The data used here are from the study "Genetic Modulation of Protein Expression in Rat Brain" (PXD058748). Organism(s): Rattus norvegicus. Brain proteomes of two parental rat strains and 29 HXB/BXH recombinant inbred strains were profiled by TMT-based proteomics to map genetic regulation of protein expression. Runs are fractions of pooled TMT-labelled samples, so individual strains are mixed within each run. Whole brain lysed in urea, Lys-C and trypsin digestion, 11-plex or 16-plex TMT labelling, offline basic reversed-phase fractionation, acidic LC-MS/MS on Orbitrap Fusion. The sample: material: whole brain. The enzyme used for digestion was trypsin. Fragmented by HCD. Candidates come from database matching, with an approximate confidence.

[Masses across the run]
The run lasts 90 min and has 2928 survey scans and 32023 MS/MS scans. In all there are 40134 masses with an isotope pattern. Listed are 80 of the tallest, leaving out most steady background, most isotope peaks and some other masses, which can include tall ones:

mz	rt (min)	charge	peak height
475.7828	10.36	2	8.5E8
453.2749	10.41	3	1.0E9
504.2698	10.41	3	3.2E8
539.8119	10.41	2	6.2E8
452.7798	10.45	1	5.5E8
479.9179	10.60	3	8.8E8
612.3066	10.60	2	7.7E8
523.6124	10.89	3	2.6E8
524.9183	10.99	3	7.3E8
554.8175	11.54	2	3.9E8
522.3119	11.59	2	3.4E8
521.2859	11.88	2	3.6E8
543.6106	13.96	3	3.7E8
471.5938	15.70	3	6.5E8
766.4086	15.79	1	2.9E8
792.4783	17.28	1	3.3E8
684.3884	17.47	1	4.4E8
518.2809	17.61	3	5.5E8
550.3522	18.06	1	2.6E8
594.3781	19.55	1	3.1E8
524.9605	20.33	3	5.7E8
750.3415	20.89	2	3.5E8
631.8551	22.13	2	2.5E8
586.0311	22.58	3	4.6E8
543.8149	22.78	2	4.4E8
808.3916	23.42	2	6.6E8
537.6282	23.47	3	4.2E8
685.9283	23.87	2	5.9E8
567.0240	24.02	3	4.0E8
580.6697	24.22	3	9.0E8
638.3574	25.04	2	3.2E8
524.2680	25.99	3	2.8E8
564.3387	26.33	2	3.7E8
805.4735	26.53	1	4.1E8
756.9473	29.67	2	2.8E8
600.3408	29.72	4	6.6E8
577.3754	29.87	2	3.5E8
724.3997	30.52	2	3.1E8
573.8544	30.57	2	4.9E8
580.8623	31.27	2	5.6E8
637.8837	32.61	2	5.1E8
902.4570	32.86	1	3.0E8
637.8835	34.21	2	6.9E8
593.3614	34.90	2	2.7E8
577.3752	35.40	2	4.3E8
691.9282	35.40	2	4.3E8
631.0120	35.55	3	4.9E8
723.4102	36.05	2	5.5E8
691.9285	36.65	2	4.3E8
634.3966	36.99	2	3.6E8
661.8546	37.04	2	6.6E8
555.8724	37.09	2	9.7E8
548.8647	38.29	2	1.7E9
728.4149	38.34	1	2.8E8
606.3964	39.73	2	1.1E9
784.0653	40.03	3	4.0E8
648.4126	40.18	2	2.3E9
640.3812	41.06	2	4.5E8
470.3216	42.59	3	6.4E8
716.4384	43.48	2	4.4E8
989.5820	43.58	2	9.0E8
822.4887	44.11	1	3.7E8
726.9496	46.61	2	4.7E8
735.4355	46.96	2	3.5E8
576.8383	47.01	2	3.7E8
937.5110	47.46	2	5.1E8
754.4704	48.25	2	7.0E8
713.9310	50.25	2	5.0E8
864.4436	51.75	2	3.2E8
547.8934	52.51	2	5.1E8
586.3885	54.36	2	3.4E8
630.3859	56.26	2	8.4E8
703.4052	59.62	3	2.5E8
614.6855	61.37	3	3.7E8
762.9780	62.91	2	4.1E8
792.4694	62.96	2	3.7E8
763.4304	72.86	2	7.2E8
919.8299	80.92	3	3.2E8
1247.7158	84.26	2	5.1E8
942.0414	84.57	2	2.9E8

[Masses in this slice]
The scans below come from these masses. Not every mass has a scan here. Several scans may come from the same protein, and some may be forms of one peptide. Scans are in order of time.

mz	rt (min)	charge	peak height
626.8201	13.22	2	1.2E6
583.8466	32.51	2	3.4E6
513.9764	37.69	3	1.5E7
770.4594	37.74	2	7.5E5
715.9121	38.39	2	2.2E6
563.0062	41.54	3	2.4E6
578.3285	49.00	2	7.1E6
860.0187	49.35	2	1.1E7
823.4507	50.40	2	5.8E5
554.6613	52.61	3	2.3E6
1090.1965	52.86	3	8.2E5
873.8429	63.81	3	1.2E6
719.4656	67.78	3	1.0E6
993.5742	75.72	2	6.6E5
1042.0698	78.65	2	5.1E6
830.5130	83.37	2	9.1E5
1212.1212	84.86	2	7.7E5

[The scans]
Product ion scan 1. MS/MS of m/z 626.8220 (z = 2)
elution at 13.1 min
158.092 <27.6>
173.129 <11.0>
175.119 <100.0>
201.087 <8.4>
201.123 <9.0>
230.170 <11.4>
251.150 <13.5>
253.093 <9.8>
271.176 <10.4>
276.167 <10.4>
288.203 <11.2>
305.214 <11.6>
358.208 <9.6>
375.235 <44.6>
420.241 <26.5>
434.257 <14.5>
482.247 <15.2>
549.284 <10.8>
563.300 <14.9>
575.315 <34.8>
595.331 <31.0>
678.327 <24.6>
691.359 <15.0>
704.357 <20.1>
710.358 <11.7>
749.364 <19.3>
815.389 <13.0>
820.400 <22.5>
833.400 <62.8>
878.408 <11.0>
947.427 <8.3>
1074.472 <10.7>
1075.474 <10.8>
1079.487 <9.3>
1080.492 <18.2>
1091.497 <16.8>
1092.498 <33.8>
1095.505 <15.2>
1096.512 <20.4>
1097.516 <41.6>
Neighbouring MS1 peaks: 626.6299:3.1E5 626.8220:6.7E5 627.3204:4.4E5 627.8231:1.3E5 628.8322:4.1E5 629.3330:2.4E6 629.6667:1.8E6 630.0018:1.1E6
Putative peptide: (+304.21)-DEEAESLR (confidence 99%)
Labelled peaks: y1-NH3 158.092 | internal SL-CO 173.129 | y1 175.119 | internal EA 201.087 | internal SL 201.123 | y2-NH3 271.176 | y2 288.203 | intact tag 305.214 | y3-NH3 358.208 | y3 375.235 | b1 420.241 | b2 549.284 | y5 575.315 | b3 678.327 | y6 704.357 | b4 749.364 | y7-H2O 815.389 | y7 833.400 | b5 878.408 | b6-H2O 947.427

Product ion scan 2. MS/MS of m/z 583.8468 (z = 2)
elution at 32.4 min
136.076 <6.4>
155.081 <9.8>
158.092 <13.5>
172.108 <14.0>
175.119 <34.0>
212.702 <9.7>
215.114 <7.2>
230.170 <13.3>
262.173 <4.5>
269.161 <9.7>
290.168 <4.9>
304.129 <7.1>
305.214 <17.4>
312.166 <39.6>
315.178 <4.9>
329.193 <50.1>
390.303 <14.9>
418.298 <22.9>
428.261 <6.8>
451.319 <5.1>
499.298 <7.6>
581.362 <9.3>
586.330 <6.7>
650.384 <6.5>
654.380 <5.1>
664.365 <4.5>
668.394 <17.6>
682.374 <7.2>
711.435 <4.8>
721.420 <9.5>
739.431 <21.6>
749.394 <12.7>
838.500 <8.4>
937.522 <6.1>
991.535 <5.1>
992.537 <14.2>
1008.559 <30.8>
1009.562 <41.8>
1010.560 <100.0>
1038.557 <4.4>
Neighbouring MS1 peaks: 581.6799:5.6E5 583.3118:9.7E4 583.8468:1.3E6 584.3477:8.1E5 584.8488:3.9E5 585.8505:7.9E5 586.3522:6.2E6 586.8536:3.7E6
Putative peptide: (+304.21)-LYSAVPGR (confidence 99%)
Labelled peaks: imm. Y 136.076 | internal PG 155.081 | y1-NH3 158.092 | y1 175.119 | y2-NH3 215.114 | intact tag 305.214 | y3-NH3 312.166 | y3 329.193 | a1 390.303 | b1 418.298 | y4 428.261 | y5 499.298 | b2 581.362 | y6 586.330 | b3-H2O 650.384 | b3 668.394 | a4 711.435 | b4-H2O 721.420 | b4 739.431 | y7 749.394 | b5 838.500

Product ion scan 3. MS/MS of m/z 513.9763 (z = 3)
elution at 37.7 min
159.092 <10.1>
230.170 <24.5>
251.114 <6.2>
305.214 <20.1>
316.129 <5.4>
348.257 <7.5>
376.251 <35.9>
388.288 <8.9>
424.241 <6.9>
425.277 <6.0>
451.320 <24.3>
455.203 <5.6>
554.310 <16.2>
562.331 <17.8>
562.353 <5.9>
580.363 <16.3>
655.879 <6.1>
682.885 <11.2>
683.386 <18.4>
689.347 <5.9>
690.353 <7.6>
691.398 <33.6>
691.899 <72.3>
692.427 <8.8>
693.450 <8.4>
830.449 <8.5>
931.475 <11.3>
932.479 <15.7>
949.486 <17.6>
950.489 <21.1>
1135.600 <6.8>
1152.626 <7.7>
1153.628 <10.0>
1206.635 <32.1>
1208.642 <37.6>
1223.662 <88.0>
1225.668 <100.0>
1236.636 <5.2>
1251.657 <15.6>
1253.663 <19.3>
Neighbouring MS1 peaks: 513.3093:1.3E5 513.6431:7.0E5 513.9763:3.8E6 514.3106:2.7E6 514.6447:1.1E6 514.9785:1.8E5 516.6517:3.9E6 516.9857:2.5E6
Putative peptide: (+304.21)-AWERLEK(+304.21) (confidence 99%)
Labelled peaks: imm. W 159.092 | intact tag 305.214 | a1 348.257 | b1 376.251 | b4^2 424.241 | y4^2 425.277 | y1 451.320 | b2 562.331 | y2-H2O 562.353 | y2 580.363 | y3 693.450 | b4-NH3 830.449

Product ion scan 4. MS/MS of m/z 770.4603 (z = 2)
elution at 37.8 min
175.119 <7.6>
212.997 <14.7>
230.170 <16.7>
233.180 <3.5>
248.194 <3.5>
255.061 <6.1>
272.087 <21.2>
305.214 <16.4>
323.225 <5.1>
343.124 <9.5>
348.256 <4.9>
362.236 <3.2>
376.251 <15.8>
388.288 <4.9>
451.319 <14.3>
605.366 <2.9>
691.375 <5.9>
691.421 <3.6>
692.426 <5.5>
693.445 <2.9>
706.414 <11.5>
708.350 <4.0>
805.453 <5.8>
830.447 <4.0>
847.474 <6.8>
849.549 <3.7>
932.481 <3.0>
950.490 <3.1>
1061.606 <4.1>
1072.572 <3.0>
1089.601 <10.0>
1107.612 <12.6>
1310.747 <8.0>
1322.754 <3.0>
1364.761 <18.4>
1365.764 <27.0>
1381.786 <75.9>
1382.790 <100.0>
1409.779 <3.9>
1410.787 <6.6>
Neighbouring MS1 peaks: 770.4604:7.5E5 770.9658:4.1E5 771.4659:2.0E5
Same neutral mass as scan 3, in a different charge state and at about the same time. Recurring here: that scan's b1, y1 and y3.
Putative peptide: (+304.21)-AWERLEK(+304.21) (confidence 90%)
Labelled peaks: intact tag 305.214 | a1 348.256 | b1 376.251 | y1 451.319 | b3 691.375 | y3 693.445 | b4-NH3 830.447 | b4 847.474 | y4 849.549 | a6 1061.606 | b6-NH3 1072.572 | b6 1089.601

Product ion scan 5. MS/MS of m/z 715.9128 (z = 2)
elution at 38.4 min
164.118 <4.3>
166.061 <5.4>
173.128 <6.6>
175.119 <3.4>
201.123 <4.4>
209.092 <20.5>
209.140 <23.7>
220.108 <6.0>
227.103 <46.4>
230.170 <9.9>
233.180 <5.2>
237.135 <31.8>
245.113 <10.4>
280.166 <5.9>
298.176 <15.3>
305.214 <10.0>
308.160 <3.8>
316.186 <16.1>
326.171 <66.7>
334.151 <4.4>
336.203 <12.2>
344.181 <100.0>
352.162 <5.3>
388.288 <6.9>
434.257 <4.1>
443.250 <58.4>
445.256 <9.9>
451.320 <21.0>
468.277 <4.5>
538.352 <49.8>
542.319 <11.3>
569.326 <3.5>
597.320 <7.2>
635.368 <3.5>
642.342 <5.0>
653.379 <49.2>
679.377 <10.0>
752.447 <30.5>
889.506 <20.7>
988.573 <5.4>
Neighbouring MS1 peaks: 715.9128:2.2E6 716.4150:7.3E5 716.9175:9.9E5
Putative peptide: (+42.01)-TTVVVHVDSK(+304.21) (confidence 99%)
Labelled peaks: internal TV-CO 173.128 | internal TV 201.123 | internal VH-CO 209.140 | b2-H2O 227.103 | internal VH 237.135 | b2 245.113 | intact tag 305.214 | a3 316.186 | b3-H2O 326.171 | internal VVH 336.203 | b3 344.181 | internal HVD 352.162 | b4 443.250 | y5^2 445.256 | y1 451.320 | y2 538.352 | b5 542.319 | y3-H2O 635.368 | y3 653.379 | b6 679.377 | y4 752.447 | y5 889.506 | y6 988.573

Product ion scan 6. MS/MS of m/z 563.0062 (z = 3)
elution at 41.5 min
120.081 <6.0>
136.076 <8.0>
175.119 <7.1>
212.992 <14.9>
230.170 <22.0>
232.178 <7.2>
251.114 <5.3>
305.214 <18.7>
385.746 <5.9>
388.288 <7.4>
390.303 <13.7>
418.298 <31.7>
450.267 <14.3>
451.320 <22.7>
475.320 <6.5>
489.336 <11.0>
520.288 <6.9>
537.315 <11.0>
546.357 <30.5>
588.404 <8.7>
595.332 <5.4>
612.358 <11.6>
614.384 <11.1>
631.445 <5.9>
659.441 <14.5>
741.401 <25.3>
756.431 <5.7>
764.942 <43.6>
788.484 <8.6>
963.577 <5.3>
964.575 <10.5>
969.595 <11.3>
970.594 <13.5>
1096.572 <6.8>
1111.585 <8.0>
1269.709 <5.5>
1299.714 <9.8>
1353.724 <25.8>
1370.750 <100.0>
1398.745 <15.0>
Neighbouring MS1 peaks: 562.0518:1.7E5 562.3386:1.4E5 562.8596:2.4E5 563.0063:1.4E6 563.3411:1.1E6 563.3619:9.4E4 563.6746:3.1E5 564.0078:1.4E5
Putative peptide: (+304.21)-LAGIEERYK(+304.21) (confidence 99%)
Labelled peaks: imm. Y 136.076 | intact tag 305.214 | y3^2 385.746 | a1 390.303 | b1 418.298 | y4^2 450.267 | y1 451.320 | b2 489.336 | b7^2 537.315 | b3 546.357 | y2 614.384 | a4 631.445 | b4 659.441 | b5 788.484 | y8 1269.709

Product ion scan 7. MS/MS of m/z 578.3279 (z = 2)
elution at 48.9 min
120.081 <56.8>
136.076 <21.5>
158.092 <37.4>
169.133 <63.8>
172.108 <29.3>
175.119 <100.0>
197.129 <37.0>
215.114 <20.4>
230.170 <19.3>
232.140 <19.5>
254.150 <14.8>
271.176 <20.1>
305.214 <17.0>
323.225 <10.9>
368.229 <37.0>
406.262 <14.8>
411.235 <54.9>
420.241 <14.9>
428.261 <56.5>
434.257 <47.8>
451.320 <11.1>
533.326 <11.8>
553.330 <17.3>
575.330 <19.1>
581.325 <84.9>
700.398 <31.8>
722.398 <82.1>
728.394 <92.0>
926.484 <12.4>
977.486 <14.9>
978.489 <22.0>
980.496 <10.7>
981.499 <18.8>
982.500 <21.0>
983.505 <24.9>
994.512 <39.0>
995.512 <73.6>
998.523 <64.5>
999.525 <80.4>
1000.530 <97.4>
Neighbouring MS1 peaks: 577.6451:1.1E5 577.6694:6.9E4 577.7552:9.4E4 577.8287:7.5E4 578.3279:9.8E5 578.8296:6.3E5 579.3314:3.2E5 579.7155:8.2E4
Putative peptide: (+304.21)-EFFPVGR (confidence 98%)
Labelled peaks: imm. F 120.081 | y1-NH3 158.092 | internal PV-CO 169.133 | y1 175.119 | internal PV 197.129 | y2-NH3 215.114 | y2 232.140 | internal PVG 254.150 | intact tag 305.214 | a1 406.262 | y4-NH3 411.235 | y4 428.261 | b1 434.257 | a2 553.330 | y5 575.330 | b2 581.325 | a3 700.398 | y6 722.398 | b3 728.394

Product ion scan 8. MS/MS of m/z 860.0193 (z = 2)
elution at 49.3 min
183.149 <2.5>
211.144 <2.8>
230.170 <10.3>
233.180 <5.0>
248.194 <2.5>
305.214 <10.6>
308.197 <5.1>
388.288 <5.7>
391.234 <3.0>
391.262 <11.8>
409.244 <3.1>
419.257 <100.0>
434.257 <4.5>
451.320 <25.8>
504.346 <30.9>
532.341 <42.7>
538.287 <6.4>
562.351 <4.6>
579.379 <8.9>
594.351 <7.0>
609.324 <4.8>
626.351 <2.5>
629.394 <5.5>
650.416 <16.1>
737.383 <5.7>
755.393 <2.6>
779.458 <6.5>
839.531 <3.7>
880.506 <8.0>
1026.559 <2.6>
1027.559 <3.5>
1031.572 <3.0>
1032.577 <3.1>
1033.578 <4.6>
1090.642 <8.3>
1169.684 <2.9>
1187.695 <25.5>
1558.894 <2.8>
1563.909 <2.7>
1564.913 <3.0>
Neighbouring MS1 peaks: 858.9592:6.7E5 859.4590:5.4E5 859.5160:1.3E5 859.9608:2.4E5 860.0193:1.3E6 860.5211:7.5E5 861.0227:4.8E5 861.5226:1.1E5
Putative peptide: (+304.21)-NLPPLTEAQK(+304.21) (confidence 99%)
Labelled peaks: internal LP-CO 183.149 | internal LP 211.144 | intact tag 305.214 | internal LPP 308.197 | a1 391.262 | internal PPLT 409.244 | b1 419.257 | y1 451.320 | a2 504.346 | b2 532.341 | internal PPLTE 538.287 | y2-NH3 562.351 | y2 579.379 | y8^2 594.351 | internal PPLTEA 609.324 | b3 629.394 | y3 650.416 | y4 779.458 | b5 839.531 | y5 880.506 | y7 1090.642 | y8-H2O 1169.684 | y8 1187.695

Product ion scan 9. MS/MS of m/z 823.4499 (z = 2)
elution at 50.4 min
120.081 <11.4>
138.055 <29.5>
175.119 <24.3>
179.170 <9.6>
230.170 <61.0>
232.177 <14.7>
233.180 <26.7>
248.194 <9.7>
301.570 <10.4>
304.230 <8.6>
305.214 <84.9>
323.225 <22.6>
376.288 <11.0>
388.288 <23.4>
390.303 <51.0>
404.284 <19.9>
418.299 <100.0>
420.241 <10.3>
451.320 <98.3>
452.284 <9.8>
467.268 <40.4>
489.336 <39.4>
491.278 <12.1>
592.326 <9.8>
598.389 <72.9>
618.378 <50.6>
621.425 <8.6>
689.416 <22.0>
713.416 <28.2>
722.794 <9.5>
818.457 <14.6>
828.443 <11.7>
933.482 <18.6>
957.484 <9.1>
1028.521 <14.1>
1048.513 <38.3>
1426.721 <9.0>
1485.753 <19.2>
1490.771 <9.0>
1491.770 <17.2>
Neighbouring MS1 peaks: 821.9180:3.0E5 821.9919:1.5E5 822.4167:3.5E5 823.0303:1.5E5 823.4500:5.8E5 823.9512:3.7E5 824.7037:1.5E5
Putative peptide: (+304.21)-LAEAEDDFK(+304.21) (confidence 99%)
Labelled peaks: imm. F 120.081 | intact tag 305.214 | a1 390.303 | b1 418.299 | y1 451.320 | b2 489.336 | y2 598.389 | b3 618.378 | b4 689.416 | y3 713.416 | b5 818.457 | y4 828.443 | b6 933.482 | y5 957.484 | y6 1028.521 | b7 1048.513

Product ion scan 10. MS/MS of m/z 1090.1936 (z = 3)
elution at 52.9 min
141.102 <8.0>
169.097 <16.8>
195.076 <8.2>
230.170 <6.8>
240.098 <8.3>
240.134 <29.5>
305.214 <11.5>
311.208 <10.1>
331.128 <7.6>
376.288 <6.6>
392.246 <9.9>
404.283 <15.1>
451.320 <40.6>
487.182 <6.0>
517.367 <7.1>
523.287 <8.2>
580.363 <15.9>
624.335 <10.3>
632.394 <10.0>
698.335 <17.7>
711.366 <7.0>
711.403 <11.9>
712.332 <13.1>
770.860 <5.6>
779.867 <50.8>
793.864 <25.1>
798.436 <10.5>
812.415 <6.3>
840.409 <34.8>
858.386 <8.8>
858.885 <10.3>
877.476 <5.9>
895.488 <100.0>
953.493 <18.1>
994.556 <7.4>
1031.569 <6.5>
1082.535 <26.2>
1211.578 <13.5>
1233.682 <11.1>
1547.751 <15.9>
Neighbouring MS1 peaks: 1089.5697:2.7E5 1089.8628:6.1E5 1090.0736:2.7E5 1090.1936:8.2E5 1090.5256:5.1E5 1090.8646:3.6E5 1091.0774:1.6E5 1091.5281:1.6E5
Putative peptide: (+304.21)-SMTSELEEM(+15.99)EYEQQPAAVPSMEK(+304.21) (confidence 99%)
Labelled peaks: internal PA-CO 141.102 | internal PA 169.097 | internal PAA 240.134 | intact tag 305.214 | b1 392.246 | y1 451.320 | b2 523.287 | y2 580.363 | b3 624.335 | b4 711.366 | y3 711.403 | y4 798.436 | a5 812.415 | b5 840.409 | y5-H2O 877.476 | y5 895.488 | b6 953.493 | y6 994.556 | b7 1082.535 | b8 1211.578 | y9 1233.682

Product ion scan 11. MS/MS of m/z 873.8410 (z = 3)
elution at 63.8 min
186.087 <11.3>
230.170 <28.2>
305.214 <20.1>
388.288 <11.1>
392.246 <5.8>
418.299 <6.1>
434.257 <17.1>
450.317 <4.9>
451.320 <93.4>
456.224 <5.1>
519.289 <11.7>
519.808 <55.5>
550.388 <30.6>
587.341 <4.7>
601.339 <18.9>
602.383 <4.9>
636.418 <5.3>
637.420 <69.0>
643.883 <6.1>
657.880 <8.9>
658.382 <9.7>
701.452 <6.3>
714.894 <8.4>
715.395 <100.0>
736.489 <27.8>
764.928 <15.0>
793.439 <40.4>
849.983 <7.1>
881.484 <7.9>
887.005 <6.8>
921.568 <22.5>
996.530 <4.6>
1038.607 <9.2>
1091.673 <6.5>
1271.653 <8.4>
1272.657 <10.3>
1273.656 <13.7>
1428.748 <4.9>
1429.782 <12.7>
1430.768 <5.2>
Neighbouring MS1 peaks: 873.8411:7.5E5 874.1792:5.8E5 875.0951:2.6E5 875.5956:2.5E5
Putative peptide: (+304.21)-EK(+304.21)GDYLDVGIGQVSVK(+304.21) (confidence 99%)
Labelled peaks: internal GQ 186.087 | intact tag 305.214 | b1 434.257 | y1 451.320 | b4^2 519.808 | y2 550.388 | b5^2 601.339 | y3 637.420 | b6^2 657.880 | b6^2 iso1 658.382 | b7^2 715.395 | y4 736.489 | b8^2 764.928 | b9^2 793.439 | b10^2 849.983 | y6 921.568 | b4 1038.607 | y8 1091.673 | b7 1429.782

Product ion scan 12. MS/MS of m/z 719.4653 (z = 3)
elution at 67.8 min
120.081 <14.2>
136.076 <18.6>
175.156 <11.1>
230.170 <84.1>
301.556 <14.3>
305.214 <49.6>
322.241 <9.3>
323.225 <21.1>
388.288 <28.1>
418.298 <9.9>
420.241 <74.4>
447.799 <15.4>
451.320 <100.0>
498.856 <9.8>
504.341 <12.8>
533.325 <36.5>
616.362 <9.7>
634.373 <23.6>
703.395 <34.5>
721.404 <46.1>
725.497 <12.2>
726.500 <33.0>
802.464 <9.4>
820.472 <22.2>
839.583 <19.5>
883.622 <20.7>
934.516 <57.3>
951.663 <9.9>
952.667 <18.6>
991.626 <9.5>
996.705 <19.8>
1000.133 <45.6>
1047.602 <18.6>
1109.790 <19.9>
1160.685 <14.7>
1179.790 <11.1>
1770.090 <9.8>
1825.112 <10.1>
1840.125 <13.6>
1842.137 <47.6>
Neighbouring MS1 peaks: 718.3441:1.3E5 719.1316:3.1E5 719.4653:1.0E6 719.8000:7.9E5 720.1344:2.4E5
Putative peptide: (+304.21)-DLTSVNILLK(+304.21)K(+304.21) (confidence 99%)
Labelled peaks: intact tag 305.214 | b1 420.241 | y1 451.320 | y3^2 498.856 | b2 533.325 | b3-H2O 616.362 | b3 634.373 | b4-H2O 703.395 | b4 721.404 | b5-H2O 802.464 | b5 820.472 | y2 883.622 | b6 934.516 | y3 996.705 | b7 1047.602 | y4 1109.790 | b8 1160.685

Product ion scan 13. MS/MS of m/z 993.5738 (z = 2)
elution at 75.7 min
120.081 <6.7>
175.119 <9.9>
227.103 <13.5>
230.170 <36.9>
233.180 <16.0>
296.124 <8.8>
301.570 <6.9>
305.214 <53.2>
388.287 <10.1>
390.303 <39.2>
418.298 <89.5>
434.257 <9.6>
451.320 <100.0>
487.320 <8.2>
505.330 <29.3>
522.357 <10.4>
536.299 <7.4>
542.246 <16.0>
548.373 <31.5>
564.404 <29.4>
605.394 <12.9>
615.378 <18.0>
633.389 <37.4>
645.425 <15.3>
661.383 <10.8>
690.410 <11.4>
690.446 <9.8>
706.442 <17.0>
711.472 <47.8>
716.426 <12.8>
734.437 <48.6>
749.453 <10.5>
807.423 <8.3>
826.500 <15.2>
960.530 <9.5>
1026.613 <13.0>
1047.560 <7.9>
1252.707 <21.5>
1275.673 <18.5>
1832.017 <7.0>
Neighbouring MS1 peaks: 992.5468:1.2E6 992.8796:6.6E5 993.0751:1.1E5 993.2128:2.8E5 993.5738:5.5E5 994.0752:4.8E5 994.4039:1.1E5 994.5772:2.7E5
Putative peptide: (+304.21)-LSQTPESLDFLK(+304.21) (confidence 99%)
Labelled peaks: imm. F 120.081 | internal PE 227.103 | intact tag 305.214 | a1 390.303 | b1 418.298 | y1 451.320 | b2-H2O 487.320 | b2 505.330 | internal PESLD 542.246 | y2 564.404 | a3 605.394 | b3-H2O 615.378 | b3 633.389 | a4 706.442 | y3 711.472 | b4-H2O 716.426 | b4 734.437 | y4 826.500 | b6 960.530 | y6 1026.613 | b7 1047.560 | y8 1252.707 | b9 1275.673

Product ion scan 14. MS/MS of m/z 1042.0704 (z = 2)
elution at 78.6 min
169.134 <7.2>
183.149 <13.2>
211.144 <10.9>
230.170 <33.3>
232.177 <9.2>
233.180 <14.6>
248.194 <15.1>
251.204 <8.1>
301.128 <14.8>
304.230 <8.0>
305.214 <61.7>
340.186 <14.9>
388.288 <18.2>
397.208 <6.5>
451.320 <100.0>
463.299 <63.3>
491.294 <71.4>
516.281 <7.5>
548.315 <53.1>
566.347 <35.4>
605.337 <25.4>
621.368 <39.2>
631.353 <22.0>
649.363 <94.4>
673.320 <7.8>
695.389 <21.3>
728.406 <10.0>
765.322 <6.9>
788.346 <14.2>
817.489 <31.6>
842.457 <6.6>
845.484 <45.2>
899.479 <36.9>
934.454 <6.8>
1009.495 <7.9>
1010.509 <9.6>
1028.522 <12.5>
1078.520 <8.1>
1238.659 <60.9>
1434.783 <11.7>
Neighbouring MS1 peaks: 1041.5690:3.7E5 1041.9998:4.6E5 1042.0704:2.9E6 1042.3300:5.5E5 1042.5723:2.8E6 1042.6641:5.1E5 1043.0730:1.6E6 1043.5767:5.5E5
Putative peptide: (+304.21)-WGTPVPLEGFEDK(+304.21) (confidence 99%)
Labelled peaks: internal PL-CO 183.149 | internal PL 211.144 | intact tag 305.214 | internal PLE 340.186 | internal PLEG 397.208 | y1 451.320 | a1 463.299 | b1 491.294 | b2 548.315 | y2 566.347 | a3 621.368 | b3-H2O 631.353 | b3 649.363 | internal PLEGFE 673.320 | y3 695.389 | b4-H2O 728.406 | a5 817.489 | y4 842.457 | b5 845.484 | y5 899.479 | y6-H2O 1010.509 | y6 1028.522 | y8 1238.659 | y10 1434.783

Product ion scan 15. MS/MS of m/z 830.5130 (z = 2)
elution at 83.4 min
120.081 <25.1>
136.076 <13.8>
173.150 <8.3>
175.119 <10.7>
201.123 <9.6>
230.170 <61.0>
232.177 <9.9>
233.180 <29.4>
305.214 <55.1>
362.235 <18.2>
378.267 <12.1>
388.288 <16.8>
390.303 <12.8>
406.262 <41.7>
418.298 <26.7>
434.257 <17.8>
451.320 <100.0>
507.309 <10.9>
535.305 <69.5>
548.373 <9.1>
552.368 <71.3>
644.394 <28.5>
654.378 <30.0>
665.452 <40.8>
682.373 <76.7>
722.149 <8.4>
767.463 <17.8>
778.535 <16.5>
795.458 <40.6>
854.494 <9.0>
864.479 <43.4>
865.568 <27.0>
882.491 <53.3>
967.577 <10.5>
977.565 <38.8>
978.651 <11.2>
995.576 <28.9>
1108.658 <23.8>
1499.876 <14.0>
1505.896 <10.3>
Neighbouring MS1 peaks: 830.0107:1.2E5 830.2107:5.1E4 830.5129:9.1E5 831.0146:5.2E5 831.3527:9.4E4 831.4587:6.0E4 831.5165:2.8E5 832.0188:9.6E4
Putative peptide: (+304.21)-TEFLSLLTK(+304.21) (confidence 99%)
Labelled peaks: imm. F 120.081 | internal LS 201.123 | intact tag 305.214 | a1 378.267 | b1 406.262 | y1 451.320 | a2 507.309 | b2 535.305 | y2 552.368 | a3 654.378 | y3 665.452 | b3 682.373 | a4 767.463 | y4 778.535 | b4 795.458 | a5 854.494 | b5-H2O 864.479 | y5 865.568 | b5 882.491 | a6 967.577 | b6-H2O 977.565 | y6 978.651 | b6 995.576 | b7 1108.658

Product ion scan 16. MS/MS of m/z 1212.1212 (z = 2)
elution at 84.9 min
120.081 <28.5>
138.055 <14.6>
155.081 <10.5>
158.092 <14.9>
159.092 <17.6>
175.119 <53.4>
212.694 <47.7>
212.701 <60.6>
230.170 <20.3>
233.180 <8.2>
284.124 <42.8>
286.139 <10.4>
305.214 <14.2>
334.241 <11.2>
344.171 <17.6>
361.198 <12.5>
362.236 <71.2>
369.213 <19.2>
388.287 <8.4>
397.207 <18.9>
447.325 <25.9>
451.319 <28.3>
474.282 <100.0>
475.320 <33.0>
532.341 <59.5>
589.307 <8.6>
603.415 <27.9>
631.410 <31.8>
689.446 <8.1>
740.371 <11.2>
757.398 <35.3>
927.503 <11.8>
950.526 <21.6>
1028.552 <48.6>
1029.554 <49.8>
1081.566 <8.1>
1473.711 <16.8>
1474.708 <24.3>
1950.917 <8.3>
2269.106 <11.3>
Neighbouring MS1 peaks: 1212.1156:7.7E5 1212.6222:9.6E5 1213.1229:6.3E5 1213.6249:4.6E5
Putative peptide: (+304.21)-GIGVFGDMAQDTGIPADIWR (confidence 99%)
Labelled peaks: imm. F 120.081 | y1-NH3 158.092 | imm. W 159.092 | y1 175.119 | internal PAD 284.124 | intact tag 305.214 | a1 334.241 | y2-NH3 344.171 | y2 361.198 | b1 362.236 | internal TGIP 369.213 | internal IPAD 397.207 | a2 447.325 | y3 474.282 | b2 475.320 | b3 532.341 | y4 589.307 | a4 603.415 | b4 631.410 | y6-NH3 740.371 | y6 757.398 | y8 927.503 | b7 950.526 | y9 1028.552 | y9 iso1 1029.554 | b8 1081.566 | y13 1473.711 | y13 iso1 1474.708

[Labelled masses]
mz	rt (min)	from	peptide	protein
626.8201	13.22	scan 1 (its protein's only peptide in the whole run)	(+304.21)-DEEAESLR	Ppp1r12b (rests on one peptide)
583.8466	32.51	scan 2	(+304.21)-LYSAVPGR	Shank1 (or a close relative)
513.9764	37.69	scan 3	(+304.21)-AWERLEK(+304.21)	Sptbn1
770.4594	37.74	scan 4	(+304.21)-AWERLEK(+304.21)	Sptbn1
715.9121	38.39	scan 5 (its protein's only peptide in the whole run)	(+42.01)-TTVVVHVDSK(+304.21)	Dcaf1 (rests on one peptide)
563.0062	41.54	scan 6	(+304.21)-LAGIEERYK(+304.21)	Sptbn1
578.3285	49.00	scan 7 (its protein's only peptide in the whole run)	(+304.21)-EFFPVGR	Cryzl1 (rests on one peptide)
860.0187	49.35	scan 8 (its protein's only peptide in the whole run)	(+304.21)-NLPPLTEAQK(+304.21)	Cops7a (rests on one peptide)
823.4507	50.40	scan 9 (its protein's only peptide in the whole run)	(+304.21)-LAEAEDDFK(+304.21)	Dnajc3 (rests on one peptide)
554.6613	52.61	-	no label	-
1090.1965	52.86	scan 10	(+304.21)-SMTSELEEM(+15.99)EYEQQPAAVPSMEK(+304.21)	a variant or close relative of Shank1
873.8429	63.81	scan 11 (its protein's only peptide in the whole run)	(+304.21)-EK(+304.21)GDYLDVGIGQVSVK(+304.21)	Ddhd2 (rests on one peptide)
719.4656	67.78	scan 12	(+304.21)-DLTSVNILLK(+304.21)K(+304.21)	Sptbn1
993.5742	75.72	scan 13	(+304.21)-LSQTPESLDFLK(+304.21)	Myo1e
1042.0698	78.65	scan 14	(+304.21)-WGTPVPLEGFEDK(+304.21)	Mars1
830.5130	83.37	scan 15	(+304.21)-TEFLSLLTK(+304.21)	Myo1e
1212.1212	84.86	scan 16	(+304.21)-GIGVFGDMAQDTGIPADIWR	Mars1

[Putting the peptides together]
- Scans 2 and 10: 2 peptides of SH3 and multiple ankyrin repeat domains protein 1 (Shank1, Q9WV48) or of its close relatives.
- Scans 3, 4, 6 and 12: 3 peptides of Spectrin beta chain (Sptbn1, A6JQC5). These scans cover residues 395-401, 824-832 and 1411-1421 of its 2363 residues.
- Scans 13 and 15: 2 peptides of Unconventional myosin-Ie (Myo1e, Q63356). These scans cover residues 851-859 and 1007-1018 of its 1107 residues.
- Scans 14 and 16: 2 peptides of Methionine--tRNA ligase, cytoplasmic (Mars1, D3Z941). These scans cover residues 503-515 and 601-620 of its 979 residues.